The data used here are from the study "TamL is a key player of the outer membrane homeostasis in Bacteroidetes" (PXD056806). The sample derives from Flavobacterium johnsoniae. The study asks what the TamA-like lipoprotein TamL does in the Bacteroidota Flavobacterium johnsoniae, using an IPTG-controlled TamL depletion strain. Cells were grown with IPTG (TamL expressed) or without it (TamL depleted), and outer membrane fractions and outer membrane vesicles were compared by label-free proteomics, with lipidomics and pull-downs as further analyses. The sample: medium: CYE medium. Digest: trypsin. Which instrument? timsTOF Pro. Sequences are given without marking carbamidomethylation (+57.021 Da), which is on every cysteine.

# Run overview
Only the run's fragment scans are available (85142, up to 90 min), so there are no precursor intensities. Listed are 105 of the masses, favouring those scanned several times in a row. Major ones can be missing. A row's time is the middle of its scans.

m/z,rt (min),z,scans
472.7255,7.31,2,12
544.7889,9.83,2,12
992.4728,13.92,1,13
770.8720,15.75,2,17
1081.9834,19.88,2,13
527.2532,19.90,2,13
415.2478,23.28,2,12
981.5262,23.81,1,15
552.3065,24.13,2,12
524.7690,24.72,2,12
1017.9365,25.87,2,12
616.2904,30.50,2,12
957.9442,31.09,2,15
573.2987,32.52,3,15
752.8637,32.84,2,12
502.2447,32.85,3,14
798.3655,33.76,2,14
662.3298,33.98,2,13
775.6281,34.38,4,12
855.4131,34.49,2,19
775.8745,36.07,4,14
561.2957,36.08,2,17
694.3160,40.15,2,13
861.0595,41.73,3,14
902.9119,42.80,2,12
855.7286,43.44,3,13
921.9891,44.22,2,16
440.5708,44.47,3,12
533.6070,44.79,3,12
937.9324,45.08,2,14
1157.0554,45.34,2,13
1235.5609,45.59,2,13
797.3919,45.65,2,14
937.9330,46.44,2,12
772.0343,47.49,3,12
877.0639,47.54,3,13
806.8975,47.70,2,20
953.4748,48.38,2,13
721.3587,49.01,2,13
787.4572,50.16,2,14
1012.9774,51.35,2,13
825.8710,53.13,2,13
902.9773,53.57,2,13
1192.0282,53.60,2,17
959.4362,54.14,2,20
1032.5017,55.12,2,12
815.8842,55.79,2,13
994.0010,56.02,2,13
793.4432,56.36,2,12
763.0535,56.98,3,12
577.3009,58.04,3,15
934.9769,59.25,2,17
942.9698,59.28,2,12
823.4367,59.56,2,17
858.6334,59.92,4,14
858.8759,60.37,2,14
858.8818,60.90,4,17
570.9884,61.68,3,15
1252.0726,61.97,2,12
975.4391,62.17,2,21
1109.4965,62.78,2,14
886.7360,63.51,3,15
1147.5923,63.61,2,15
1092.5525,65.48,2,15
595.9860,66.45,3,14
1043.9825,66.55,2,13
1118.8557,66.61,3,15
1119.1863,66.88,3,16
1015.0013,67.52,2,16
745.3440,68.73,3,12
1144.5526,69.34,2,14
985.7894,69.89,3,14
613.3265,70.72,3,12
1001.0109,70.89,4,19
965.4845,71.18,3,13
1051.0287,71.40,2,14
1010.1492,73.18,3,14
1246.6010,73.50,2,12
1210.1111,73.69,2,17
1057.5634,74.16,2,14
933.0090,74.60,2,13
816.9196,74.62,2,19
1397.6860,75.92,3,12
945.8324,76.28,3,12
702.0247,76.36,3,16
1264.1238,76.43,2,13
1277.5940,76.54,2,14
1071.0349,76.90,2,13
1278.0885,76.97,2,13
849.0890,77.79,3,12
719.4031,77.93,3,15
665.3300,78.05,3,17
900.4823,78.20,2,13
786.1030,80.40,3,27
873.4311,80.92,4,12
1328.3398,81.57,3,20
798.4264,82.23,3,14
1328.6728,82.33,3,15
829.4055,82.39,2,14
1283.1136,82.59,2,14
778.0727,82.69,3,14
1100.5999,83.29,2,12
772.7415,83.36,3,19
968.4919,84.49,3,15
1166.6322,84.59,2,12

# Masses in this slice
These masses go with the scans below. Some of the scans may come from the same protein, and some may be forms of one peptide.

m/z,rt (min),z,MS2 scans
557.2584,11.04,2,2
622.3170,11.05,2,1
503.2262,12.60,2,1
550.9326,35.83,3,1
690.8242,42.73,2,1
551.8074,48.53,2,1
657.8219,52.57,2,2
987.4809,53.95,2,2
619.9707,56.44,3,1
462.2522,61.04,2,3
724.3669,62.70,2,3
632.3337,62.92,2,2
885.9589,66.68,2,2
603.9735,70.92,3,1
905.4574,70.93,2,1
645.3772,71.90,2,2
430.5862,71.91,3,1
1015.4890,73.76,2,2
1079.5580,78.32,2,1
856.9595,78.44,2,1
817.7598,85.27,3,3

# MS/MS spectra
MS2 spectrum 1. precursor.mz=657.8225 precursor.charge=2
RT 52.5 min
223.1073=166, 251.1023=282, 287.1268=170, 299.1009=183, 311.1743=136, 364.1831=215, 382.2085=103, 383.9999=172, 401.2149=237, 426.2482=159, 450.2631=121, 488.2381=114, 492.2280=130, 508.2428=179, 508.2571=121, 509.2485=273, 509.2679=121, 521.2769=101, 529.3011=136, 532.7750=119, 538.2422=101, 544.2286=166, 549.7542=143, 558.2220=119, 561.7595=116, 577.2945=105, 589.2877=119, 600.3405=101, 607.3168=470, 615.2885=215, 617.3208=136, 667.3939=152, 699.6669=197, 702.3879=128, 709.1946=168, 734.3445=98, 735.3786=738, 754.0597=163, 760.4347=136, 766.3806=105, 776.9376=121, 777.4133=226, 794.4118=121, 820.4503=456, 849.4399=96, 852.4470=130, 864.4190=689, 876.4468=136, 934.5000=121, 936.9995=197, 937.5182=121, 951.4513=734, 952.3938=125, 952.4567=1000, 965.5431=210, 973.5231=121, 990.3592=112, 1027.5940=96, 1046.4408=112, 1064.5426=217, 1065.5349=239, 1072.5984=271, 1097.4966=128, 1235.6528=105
Rank 1: SYISEQVDFAR (confident)
Protein: DNA polymerase I (polA, A5FJH6)
Labelled peaks: 223.1073 a2, 251.1023 b2, 364.1831 b3, 508.2571 y4, 532.7750 y9++, 607.3168 y5, 735.3786 y6, 864.4190 y7, 951.4513 y8, 1064.5426 y9

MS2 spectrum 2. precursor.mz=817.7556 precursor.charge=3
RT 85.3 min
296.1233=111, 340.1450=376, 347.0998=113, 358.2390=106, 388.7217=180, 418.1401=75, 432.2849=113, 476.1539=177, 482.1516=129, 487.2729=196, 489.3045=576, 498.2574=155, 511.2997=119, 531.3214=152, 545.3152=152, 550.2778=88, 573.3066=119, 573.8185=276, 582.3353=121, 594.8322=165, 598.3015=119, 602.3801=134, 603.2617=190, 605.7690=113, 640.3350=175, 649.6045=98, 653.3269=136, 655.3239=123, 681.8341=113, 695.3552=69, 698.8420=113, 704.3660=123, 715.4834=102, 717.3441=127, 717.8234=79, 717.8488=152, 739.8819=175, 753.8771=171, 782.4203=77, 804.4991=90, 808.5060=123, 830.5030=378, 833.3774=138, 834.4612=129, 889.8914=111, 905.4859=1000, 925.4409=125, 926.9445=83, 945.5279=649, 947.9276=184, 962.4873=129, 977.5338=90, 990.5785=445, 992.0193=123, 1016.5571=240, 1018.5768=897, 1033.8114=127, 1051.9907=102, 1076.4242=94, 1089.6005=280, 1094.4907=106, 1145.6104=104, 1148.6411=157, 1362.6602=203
Rank 1: AMHIPIIELAGCEADDLIGTIAK (confident)
Protein: DNA polymerase I (polA, A5FJH6)
Labelled peaks: 340.1450 b3, 347.0998 int GCE, 358.2390 y7++, 388.7217 b7++, 418.1401 int AGCE, 432.2849 y4, 489.3045 y5, 545.3152 b10++, 550.2778 b5, 573.3066 y11++, 573.8185 b11++, 602.3801 y6, 653.3269 y12++, 681.8341 y13++, 715.4834 y7, 717.3441 y14++, 717.8488 y14++ M+1, 753.8771 b14++, 830.5030 y8, 905.4859 b8, 925.4409 b17++, 945.5279 y9, 990.5785 a9, 1016.5571 y10, 1018.5768 b9, 1089.6005 b10, 1145.6104 y11, 1362.6602 y13

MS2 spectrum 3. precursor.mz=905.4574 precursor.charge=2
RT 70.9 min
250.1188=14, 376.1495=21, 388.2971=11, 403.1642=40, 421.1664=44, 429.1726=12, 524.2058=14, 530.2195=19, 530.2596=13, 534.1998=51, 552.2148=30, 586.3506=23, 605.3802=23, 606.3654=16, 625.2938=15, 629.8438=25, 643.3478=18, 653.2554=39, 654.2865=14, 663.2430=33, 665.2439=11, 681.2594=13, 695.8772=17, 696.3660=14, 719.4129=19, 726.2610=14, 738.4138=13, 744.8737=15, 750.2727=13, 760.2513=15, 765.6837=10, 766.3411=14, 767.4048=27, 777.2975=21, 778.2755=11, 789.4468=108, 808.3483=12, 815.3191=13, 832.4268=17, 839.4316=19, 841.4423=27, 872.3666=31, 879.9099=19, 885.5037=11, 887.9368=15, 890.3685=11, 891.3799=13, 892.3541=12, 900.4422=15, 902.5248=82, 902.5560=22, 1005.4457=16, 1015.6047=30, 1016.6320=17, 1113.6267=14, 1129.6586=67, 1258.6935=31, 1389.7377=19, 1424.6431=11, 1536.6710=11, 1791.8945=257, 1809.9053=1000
Rank 1: EFGSMENLLANTDKLK (confident)
Protein: DNA polymerase I (polA, A5FJH6)
Labelled peaks: 388.2971 y3, 403.1642 b4-H2O, 421.1664 b4, 534.1998 b5-H2O, 552.2148 b5, 586.3506 y5-H2O, 629.8438 y11++, 653.2554 a6, 663.2430 b6-H2O, 681.2594 b6, 767.4048 y14++, 777.2975 b7-H2O, 778.2755 b7-NH3, 789.4468 y7, 832.4268 y15-NH3++, 885.5037 y8-NH3, 890.3685 b8-H2O, 891.3799 b8-H2O M+1, 902.5248 y8, 1015.6047 y9, 1129.6586 y10, 1258.6935 y11, 1389.7377 y12, 1809.9053 parent

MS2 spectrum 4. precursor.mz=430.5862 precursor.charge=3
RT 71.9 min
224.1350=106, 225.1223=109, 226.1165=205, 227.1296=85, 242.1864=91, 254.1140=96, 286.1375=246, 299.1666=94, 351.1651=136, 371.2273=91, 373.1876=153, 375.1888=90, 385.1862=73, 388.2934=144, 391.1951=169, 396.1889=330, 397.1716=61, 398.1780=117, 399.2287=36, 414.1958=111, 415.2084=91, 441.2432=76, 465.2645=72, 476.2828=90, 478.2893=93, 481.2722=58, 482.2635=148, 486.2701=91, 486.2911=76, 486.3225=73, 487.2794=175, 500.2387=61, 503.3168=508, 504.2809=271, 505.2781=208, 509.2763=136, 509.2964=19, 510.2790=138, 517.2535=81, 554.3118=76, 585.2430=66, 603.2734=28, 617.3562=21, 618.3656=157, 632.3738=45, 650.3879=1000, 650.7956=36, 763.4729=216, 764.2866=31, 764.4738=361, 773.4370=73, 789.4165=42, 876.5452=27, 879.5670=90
Rank 1: QLGDILFDKLK (confident)
Protein: DNA polymerase I (polA, A5FJH6)
Labelled peaks: 224.1350 b2-H2O, 225.1223 b2-NH3, 242.1864 y2-H2O, 286.1375 int LGD, 299.1666 b3, 388.2934 y3, 391.1951 int FDK, 396.1889 b4-H2O, 397.1716 b4-NH3, 414.1958 b4, 486.2911 y4-NH3, 503.3168 y4, 504.2809 int LFDK, 509.2763 b5-H2O, 632.3738 y5-H2O, 650.3879 y5, 763.4729 y6, 876.5452 y7

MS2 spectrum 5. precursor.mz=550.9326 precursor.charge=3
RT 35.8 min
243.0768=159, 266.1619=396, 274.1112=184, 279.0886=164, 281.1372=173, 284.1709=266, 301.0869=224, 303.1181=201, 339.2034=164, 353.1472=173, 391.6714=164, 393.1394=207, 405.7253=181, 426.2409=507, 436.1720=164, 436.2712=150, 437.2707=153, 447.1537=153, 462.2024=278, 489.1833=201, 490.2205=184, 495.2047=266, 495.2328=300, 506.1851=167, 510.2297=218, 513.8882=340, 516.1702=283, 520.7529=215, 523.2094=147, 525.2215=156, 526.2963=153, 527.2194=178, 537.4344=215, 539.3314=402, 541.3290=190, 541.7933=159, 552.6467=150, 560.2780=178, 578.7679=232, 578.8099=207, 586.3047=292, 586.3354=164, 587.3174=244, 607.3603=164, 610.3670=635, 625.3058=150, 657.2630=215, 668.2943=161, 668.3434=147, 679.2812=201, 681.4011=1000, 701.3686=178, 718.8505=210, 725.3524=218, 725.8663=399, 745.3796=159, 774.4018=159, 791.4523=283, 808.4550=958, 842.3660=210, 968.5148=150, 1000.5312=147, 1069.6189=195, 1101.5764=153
Rank 1: NSDYAQYQAAIAAHK (confident)
Protein: Efflux transporter, RND family, MFP subunit (Fjoh_4286, A5FBW7)
Labelled peaks: 266.1619 y2-H2O, 284.1709 y2, 426.2409 y4, 539.3314 y5, 586.3047 y11++, 610.3670 y6, 679.2812 b6, 681.4011 y7, 725.3524 y13++

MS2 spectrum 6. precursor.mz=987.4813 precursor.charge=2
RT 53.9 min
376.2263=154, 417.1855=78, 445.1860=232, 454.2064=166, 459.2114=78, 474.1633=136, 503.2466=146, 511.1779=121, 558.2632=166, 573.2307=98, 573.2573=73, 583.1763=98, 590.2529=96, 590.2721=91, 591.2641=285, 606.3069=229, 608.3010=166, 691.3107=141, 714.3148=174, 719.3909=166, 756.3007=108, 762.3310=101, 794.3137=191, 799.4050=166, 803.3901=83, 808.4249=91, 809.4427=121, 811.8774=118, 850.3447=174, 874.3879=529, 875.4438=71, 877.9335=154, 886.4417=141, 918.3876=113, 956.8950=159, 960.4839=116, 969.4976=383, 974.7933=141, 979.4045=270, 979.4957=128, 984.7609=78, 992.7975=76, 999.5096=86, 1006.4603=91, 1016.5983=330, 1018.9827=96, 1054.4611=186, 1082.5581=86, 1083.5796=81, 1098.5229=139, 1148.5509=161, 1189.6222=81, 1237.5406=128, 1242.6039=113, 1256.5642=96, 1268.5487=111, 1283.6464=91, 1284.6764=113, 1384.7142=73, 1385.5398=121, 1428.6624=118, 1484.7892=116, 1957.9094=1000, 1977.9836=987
Rank 1: MASSNVTSNIYSIETTQK (confident)
Protein: Lipopolysaccharide export system permease protein (SAMN05444388_106154, A0A1M5Q3Q0)
Labelled peaks: 376.2263 y3, 474.1633 b5-NH3, 573.2307 b6-NH3, 590.2529 b6, 606.3069 y5, 691.3107 b7, 719.3909 y6, 799.4050 y14++, 874.3879 b9-H2O, 877.9335 y16-NH3++, 886.4417 y16++, 969.4976 y8, 1082.5581 y9, 1237.5406 b12-H2O, 1283.6464 y11, 1384.7142 y12

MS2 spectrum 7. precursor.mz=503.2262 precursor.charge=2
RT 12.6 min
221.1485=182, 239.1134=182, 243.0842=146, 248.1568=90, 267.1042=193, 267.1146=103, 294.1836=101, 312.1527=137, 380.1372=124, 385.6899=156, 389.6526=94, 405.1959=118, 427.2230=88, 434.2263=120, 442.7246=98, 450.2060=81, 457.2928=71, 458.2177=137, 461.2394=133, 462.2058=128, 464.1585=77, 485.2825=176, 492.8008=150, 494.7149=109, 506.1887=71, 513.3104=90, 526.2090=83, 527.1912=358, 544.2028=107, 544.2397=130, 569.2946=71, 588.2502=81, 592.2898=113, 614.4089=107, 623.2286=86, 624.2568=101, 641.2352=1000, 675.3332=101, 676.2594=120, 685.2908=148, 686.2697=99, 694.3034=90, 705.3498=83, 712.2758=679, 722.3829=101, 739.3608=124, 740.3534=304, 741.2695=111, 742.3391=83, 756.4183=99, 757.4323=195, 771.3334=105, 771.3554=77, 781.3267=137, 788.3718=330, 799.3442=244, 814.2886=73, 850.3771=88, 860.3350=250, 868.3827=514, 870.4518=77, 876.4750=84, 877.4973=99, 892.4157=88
Rank 1: HEMENAFK (confident)
Protein: DNA polymerase I (polA, A5FJH6)
Labelled peaks: 239.1134 a2, 267.1042 b2, 294.1836 y2, 380.1372 b3-H2O, 494.7149 parent-NH3++, 527.1912 b4, 623.2286 b5-H2O, 641.2352 b5, 712.2758 b6, 850.3771 y7-H2O, 868.3827 y7

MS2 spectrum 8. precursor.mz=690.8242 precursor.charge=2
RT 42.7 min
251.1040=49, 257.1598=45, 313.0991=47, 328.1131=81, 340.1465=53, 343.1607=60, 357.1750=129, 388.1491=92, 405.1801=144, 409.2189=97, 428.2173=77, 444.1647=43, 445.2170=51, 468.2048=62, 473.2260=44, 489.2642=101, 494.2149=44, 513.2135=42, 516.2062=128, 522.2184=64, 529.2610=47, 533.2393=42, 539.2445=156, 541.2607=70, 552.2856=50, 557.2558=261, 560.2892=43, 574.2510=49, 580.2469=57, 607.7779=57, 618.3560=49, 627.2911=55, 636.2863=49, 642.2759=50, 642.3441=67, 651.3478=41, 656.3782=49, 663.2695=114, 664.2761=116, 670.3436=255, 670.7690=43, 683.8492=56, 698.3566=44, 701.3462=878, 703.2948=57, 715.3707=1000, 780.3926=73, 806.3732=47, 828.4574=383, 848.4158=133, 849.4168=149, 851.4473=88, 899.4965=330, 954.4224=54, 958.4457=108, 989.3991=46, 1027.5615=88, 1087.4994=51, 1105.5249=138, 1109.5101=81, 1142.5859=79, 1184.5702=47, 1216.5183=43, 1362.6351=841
Rank 1: QFEQFPDDVQK (confident)
Protein: Acyl carrier protein phosphodiesterase (Fjoh_4505, A5FBB0)
Labelled peaks: 257.1598 y2-H2O, 328.1131 int PDD, 343.1607 int DVQ, 388.1491 b3-NH3, 405.1801 b3, 489.2642 y4, 516.2062 b4-NH3, 533.2393 b4, 663.2695 b5-NH3, 701.3462 y6, 848.4158 y7, 958.4457 y8-H2O, 989.3991 b8-H2O, 1087.4994 y9-H2O, 1105.5249 y9, 1216.5183 b10-H2O
Probably mixed in: LSAEEAEIEYAR (2+), giving 409.2189 y3, 651.3478 y5, 780.3926 y6, 1109.5101 y9

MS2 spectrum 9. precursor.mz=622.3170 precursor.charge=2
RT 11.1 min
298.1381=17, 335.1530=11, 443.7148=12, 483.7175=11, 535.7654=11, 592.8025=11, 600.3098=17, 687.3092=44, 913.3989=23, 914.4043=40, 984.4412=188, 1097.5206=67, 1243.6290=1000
Rank 1: ANRDETPEAIK (fairly confident)
Protein: DNA polymerase I (polA, A5FJH6)
Labelled peaks: 298.1381 int PEA, 335.1530 b6-H2O++, 483.7175 b9-H2O++, 687.3092 b6, 913.3989 b8, 984.4412 b9, 1097.5206 b10, 1243.6290 parent

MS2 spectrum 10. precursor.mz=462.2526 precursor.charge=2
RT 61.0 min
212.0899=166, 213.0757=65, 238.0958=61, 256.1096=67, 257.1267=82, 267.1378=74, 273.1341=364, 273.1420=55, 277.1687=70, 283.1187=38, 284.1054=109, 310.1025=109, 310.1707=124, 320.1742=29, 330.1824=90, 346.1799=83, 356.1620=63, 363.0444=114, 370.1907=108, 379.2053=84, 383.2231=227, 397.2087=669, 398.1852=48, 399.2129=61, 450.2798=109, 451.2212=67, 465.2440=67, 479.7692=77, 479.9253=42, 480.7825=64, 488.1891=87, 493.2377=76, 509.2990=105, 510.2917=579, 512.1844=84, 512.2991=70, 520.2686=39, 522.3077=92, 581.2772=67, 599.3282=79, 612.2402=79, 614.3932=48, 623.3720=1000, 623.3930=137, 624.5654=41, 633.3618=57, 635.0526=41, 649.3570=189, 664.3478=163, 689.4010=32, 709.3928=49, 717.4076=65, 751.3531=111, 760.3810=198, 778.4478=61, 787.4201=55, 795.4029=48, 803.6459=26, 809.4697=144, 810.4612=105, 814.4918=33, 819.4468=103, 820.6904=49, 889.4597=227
Rank 1: NWLLSYK (confident)
Protein: Acyl carrier protein phosphodiesterase (Fjoh_4505, A5FBB0)
Labelled peaks: 273.1341 a2, 283.1187 b2-H2O, 284.1054 b2-NH3, 310.1707 y2, 397.2087 y3, 510.2917 y4, 623.3720 y5, 760.3810 b6-NH3, 809.4697 y6

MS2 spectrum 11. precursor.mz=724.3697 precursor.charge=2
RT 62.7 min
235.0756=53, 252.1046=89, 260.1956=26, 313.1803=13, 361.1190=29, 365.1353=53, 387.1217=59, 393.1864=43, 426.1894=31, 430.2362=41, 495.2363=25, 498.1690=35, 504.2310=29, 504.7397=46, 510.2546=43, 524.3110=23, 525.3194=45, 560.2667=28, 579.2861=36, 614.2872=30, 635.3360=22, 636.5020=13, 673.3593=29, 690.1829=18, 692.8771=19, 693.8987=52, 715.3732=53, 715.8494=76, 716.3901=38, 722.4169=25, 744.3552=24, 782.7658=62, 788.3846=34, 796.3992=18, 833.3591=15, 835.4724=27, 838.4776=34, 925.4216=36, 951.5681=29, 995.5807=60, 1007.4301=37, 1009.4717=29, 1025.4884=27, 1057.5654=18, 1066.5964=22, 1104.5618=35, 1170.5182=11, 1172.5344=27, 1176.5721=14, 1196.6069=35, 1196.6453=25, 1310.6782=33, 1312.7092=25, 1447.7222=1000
Rank 1: HNMDILAETYLK (confident)
Protein: DNA polymerase I (polA, A5FJH6)
Labelled peaks: 252.1046 b2, 260.1956 y2, 365.1353 b3-H2O, 498.1690 b4, 504.2310 b9-H2O++, 524.3110 y4, 635.3360 y5-H2O, 715.3732 parent-H2O++, 715.8494 parent-NH3++, 1025.4884 b9, 1170.5182 b10-H2O, 1196.6069 y10, 1310.6782 y11, 1447.7222 parent

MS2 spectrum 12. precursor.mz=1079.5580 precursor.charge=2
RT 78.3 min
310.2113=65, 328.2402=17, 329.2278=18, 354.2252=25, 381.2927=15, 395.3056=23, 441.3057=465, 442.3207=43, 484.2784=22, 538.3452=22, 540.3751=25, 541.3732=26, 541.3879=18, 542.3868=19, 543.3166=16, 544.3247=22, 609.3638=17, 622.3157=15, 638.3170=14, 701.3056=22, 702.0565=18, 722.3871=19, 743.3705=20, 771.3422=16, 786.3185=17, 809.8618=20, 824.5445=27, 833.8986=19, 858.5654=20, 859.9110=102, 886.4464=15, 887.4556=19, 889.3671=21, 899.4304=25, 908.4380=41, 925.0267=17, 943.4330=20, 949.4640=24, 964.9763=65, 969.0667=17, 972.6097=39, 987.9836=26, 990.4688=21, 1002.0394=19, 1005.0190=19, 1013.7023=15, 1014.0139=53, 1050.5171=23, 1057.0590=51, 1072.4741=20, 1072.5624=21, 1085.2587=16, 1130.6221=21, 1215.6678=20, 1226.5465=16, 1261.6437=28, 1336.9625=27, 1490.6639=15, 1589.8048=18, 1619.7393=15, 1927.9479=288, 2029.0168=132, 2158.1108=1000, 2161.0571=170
Rank 1: ALGIESNEEDEFRQVPLVL (fairly confident)
Protein: Methionine aminopeptidase (map, A0A1M5FWJ4)
Labelled peaks: 310.2113 int VPL, 441.3057 y4, 484.2784 b5, 540.3751 y5, 809.8618 b14++, 824.5445 y7, 899.4304 b16-NH3++, 943.4330 b9, 1005.0190 b18-H2O++, 1014.0139 b18++, 1215.6678 y10, 1490.6639 b13, 1927.9479 b17, 2158.1108 parent

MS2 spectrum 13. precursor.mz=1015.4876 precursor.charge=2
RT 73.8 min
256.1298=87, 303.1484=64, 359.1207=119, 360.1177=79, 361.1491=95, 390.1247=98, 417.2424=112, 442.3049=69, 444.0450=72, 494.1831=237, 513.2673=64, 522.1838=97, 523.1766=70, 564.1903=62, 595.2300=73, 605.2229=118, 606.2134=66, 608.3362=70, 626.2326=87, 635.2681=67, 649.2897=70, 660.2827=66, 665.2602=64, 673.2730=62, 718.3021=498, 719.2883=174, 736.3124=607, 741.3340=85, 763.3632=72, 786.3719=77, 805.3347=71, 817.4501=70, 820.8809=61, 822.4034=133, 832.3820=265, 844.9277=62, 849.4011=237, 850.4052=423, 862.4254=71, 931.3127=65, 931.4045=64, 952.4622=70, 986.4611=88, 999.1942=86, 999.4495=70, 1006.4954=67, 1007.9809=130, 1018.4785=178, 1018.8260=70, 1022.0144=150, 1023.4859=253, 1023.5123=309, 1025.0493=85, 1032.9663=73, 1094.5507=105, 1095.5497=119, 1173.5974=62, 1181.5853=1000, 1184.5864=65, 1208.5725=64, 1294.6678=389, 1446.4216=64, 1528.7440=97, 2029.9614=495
Rank 1: DENYTLISADYSQIELR (fairly confident)
Protein: DNA polymerase I (polA, A5FJH6)
Labelled peaks: 359.1207 b3, 417.2424 y3, 522.1838 b4, 605.2229 b5-H2O, 718.3021 b6-H2O, 719.2883 b6-NH3, 736.3124 b6, 832.3820 b7-NH3, 849.4011 b7, 1006.4954 parent-H2O++, 1023.5123 y8, 1094.5507 y9, 1095.5497 y9 M+1, 1181.5853 y10, 1294.6678 y11

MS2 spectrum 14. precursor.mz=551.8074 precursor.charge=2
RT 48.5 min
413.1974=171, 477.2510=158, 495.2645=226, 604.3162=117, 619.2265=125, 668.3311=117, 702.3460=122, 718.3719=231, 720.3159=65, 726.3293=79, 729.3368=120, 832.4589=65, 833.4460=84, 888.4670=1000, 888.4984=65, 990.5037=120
Rank 1: LTGINNAMLR (fairly confident)
Protein: DNA polymerase-3 subunit epsilon (SAMN05444388_104127, A0A1M5MCA9)
Labelled peaks: 495.2645 y9++, 604.3162 y5, 718.3719 y6, 888.4670 y8

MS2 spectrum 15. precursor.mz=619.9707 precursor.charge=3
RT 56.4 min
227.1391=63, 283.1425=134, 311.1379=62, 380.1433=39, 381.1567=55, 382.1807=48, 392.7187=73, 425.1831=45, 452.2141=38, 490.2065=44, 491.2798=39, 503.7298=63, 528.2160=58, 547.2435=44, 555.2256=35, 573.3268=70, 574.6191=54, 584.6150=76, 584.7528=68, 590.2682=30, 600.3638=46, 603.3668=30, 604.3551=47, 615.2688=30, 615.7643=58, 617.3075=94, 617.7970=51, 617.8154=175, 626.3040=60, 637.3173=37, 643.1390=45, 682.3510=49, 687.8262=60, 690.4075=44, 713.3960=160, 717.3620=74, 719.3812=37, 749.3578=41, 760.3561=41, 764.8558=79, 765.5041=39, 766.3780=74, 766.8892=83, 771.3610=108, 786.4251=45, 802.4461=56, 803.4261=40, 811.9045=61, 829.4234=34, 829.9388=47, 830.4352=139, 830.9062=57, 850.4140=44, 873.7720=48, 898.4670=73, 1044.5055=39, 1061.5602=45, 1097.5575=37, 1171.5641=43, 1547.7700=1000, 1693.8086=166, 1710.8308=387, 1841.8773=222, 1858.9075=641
Rank 1: FYNSLHENYSILTEK (fairly confident)
Protein: Acyl carrier protein phosphodiesterase (Fjoh_4505, A5FBB0)
Labelled peaks: 283.1425 a2, 311.1379 b2, 425.1831 b3, 584.7528 b9++, 603.3668 y5, 617.3075 y10++, 690.4075 y6, 717.3620 y12++, 1547.7700 y13, 1693.8086 b14-H2O, 1710.8308 y14

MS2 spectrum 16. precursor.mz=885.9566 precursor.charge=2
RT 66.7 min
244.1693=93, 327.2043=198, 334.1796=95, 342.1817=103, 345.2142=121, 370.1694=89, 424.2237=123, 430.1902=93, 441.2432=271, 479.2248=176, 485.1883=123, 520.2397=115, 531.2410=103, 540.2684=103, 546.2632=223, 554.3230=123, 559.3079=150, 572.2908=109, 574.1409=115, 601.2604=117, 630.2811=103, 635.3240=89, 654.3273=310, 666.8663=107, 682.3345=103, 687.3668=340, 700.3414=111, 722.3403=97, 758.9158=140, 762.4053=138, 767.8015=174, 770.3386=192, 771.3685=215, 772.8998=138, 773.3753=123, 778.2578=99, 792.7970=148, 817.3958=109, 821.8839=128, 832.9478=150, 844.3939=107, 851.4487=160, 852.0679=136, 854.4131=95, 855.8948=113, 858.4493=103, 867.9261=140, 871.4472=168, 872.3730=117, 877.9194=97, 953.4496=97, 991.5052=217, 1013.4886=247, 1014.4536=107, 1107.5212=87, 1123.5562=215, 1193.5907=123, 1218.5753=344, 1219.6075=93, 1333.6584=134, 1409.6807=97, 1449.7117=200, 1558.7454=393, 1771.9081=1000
Rank 1: LVLNNGFYYQDVTPK (confident)
Protein: Lipopolysaccharide export system permease protein (SAMN05444388_106154, A0A1M5Q3Q0)
Labelled peaks: 244.1693 y2, 327.2043 y3-H2O, 345.2142 y3, 554.3230 b5, 559.3079 y5, 687.3668 y6, 771.3685 y13-NH3++, 1013.4886 y8, 1409.6807 b12-NH3, 1558.7454 y13

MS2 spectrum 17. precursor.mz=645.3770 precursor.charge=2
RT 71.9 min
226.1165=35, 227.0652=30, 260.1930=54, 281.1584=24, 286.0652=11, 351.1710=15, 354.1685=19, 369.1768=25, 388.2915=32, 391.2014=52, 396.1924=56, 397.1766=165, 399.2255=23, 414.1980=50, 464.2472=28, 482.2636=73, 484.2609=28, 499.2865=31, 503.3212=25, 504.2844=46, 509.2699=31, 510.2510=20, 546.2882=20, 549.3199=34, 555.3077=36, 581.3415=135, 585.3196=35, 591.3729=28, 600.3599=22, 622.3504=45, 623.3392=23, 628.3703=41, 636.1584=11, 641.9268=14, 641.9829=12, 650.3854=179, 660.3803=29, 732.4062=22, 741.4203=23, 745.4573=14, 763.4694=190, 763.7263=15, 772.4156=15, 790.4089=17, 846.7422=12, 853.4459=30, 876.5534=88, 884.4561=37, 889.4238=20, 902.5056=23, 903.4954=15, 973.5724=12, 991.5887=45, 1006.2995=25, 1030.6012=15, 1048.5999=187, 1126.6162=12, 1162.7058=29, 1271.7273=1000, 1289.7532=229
Same neutral mass as scan 4, in a different charge state and at about the same time. Recurring here: scan 4's b4, y3, y4, y5, y6 and y7.
Rank 1: QLGDILFDKLK (confident)
Protein: DNA polymerase I (polA, A5FJH6)
Labelled peaks: 260.1930 y2, 281.1584 b3-H2O, 388.2915 y3, 399.2255 int LGDI, 414.1980 b4, 503.3212 y4, 504.2844 int LFDK, 509.2699 b5-H2O, 510.2510 b5-NH3, 581.3415 y10++, 622.3504 b6-H2O, 623.3392 b6-NH3, 650.3854 y5, 745.4573 y6-H2O, 763.4694 y6, 876.5534 y7, 884.4561 b8-H2O, 973.5724 y8-H2O, 991.5887 y8, 1030.6012 y9-H2O, 1048.5999 y9, 1126.6162 b10-NH3

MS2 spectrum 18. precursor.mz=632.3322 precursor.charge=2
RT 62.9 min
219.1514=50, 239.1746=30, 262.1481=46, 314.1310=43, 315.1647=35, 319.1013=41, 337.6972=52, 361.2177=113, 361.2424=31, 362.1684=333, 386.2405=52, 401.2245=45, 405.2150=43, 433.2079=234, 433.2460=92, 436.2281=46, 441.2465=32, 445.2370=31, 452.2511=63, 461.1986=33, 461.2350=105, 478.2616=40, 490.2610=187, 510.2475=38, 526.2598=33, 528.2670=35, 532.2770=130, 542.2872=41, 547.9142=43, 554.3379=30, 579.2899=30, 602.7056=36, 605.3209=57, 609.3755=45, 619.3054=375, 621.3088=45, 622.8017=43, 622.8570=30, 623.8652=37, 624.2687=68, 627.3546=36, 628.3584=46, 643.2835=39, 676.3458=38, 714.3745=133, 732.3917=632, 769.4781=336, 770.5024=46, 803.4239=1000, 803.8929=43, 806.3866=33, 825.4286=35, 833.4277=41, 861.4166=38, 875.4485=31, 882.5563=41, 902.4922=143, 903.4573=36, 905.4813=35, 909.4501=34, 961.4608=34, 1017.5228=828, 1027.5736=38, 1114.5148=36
Rank 1: VFDVALEEVSR (confident)
Protein: DNA polymerase I (polA, A5FJH6)
Labelled peaks: 219.1514 a2, 262.1481 y2, 361.2177 y3, 362.1684 b3, 433.2079 int FDVA, 433.2460 a4, 461.2350 b4, 490.2610 y4, 532.2770 b5, 619.3054 y5, 627.3546 b6-H2O, 714.3745 y6-H2O, 732.3917 y6, 803.4239 y7, 875.4485 a8, 902.4922 y8, 903.4573 b8, 1017.5228 y9

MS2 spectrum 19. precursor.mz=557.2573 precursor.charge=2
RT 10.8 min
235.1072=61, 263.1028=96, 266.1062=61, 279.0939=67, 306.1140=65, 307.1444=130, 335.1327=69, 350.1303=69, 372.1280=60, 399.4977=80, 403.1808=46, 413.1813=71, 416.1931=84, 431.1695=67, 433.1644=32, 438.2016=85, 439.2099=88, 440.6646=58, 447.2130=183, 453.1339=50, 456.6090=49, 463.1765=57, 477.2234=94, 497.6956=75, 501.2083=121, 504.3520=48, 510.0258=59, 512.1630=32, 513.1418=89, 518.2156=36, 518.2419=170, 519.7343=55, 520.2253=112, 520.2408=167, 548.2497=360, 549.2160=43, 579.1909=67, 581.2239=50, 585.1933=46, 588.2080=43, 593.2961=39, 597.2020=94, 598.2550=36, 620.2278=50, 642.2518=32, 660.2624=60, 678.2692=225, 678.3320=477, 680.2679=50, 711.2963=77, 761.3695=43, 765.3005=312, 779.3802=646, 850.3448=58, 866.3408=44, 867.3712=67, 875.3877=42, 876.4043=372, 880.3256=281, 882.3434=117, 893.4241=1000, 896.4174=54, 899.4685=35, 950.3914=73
Rank 1: GYNTSDEVTK (fairly confident)
Protein: 3-hydroxybutyryl-CoA dehydrogenase (SAMN05444388_104130, A0A1M5MD39)
Labelled peaks: 307.1444 a3, 335.1327 b3, 438.2016 y8-H2O++, 447.2130 y8++, 519.7343 y9-H2O++, 520.2253 y9-NH3++, 548.2497 parent-H2O++, 620.2278 b6-H2O, 678.3320 y6, 761.3695 y7-H2O, 779.3802 y7, 866.3408 b8, 876.4043 y8-NH3, 893.4241 y8, 950.3914 b9-NH3
Probably mixed in: SFDSCPNCK (2+), giving 235.1072 b2, 518.2419 y4, 678.2692 y5, 765.3005 y6, 880.3256 y7

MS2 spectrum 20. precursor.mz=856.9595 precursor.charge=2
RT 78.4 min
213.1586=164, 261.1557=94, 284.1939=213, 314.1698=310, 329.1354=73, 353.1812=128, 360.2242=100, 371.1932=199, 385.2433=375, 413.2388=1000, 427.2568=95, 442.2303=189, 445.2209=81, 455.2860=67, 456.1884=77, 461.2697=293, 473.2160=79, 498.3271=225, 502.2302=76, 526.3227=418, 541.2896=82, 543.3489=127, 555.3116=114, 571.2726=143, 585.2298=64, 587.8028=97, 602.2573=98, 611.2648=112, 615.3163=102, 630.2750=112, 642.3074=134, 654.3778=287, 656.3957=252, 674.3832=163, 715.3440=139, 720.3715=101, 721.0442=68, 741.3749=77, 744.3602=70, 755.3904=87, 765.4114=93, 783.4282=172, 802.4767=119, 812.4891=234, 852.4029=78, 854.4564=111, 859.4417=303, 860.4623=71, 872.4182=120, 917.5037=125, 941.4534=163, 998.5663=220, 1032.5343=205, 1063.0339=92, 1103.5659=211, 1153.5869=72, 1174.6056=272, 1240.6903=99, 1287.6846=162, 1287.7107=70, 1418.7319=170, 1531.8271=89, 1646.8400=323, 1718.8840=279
Rank 1: MGNGIEIWGVPEVLAK (fairly confident)
Protein: DNA polymerase I (polA, A5FJH6)
Labelled peaks: 445.2209 a5, 456.1884 b5-NH3, 473.2160 b5, 585.2298 b6-NH3, 602.2573 b6, 656.3957 y6, 715.3440 b7, 812.4891 y8, 998.5663 y9, 1240.6903 y11
Probably mixed in: VIAELQEAADLMLAADDKNVTVNK (3+), giving 213.1586 b2, 261.1557 y2, 284.1939 b3, 360.2242 y3, 413.2388 b4, 461.2697 y4, 526.3227 b5, 654.3778 b6, 674.3832 y6, 783.4282 b7, 802.4767 y7, 854.4564 b8, 917.5037 y8, 1032.5343 y9, 1103.5659 y10, 1174.6056 y11, 1287.6846 y12, 1418.7319 y13, 1646.8400 y15

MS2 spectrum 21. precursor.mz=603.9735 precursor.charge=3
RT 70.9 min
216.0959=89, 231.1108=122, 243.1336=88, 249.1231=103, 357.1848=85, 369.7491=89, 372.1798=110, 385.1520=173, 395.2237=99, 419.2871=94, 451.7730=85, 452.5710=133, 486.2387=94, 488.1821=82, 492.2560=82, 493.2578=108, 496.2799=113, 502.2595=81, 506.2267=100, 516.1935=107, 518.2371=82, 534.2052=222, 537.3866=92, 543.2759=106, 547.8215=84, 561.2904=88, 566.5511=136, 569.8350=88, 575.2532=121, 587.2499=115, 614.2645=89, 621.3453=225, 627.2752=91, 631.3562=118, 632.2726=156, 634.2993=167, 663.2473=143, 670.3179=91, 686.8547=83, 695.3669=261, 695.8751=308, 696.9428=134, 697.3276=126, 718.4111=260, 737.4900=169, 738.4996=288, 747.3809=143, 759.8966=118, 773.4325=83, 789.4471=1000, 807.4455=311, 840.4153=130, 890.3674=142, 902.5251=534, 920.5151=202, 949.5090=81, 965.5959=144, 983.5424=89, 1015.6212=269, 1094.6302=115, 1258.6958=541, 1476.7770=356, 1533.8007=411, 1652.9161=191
Same neutral mass as scan 3, at another charge and at about the same time. Shared peaks include that scan's y7, y8, y9 and y11.
Rank 1: EFGSMENLLANTDKLK (confident)
Protein: DNA polymerase I (polA, A5FJH6)
Labelled peaks: 249.1231 a2, 395.2237 y7++, 451.7730 y8++, 534.2052 b5-H2O, 621.3453 y11-NH3++, 663.2473 b6-H2O, 686.8547 y12-NH3++, 695.3669 y12++, 695.8751 y12++ M+1, 718.4111 y6, 789.4471 y7, 890.3674 b8-H2O, 902.5251 y8, 1015.6212 y9, 1258.6958 y11, 1476.7770 y13, 1533.8007 y14

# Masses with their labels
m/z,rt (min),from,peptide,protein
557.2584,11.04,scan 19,GYNTSDEVTK,3-hydroxybutyryl-CoA dehydrogenase (A0A1M5MD39)
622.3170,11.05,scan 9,ANRDETPEAIK,polA
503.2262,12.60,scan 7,HEMENAFK,polA
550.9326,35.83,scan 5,NSDYAQYQAAIAAHK,"Efflux transporter, RND family, MFP subunit (A5FBW7)"
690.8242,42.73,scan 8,QFEQFPDDVQK,Acyl carrier protein phosphodiesterase (A5FBB0)
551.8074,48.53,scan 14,LTGINNAMLR,DNA polymerase-3 subunit epsilon (A0A1M5MCA9)
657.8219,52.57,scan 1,SYISEQVDFAR,polA
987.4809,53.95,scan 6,MASSNVTSNIYSIETTQK,Lipopolysaccharide export system permease protein (A0A1M5Q3Q0)
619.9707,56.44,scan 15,FYNSLHENYSILTEK,Acyl carrier protein phosphodiesterase (A5FBB0)
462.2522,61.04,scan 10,NWLLSYK,Acyl carrier protein phosphodiesterase (A5FBB0)
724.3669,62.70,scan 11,HNMDILAETYLK,polA
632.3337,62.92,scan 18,VFDVALEEVSR,polA
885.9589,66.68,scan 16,LVLNNGFYYQDVTPK,Lipopolysaccharide export system permease protein (A0A1M5Q3Q0)
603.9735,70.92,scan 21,EFGSMENLLANTDKLK,polA
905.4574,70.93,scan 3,EFGSMENLLANTDKLK,polA
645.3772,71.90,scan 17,QLGDILFDKLK,polA
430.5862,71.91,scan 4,QLGDILFDKLK,polA
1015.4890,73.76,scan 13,DENYTLISADYSQIELR,polA
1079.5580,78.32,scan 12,ALGIESNEEDEFRQVPLVL,map
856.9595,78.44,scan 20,MGNGIEIWGVPEVLAK,polA
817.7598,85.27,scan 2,AMHIPIIELAGCEADDLIGTIAK,polA

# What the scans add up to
- Scans 1, 2, 3, 4, 7, 9, 11, 13, 17, 18, 20 and 21: 10 peptides of DNA polymerase I (polA, A5FJH6). These scans cover residues 79-89, 101-123, 157-172, 212-227, 474-485, 603-613, 717-733, 762-772, 821-831 and 923-930 of its 949 residues.
- Scans 6 and 16: 2 peptides of Lipopolysaccharide export system permease protein (SAMN05444388_106154, A0A1M5Q3Q0). These scans cover residues 208-222 and 336-353 of its 486 residues.
- Scans 8, 10 and 15: 3 peptides of Acyl carrier protein phosphodiesterase (Fjoh_4505, A5FBB0). These scans cover residues 30-40, 104-118 and 130-136 of its 194 residues.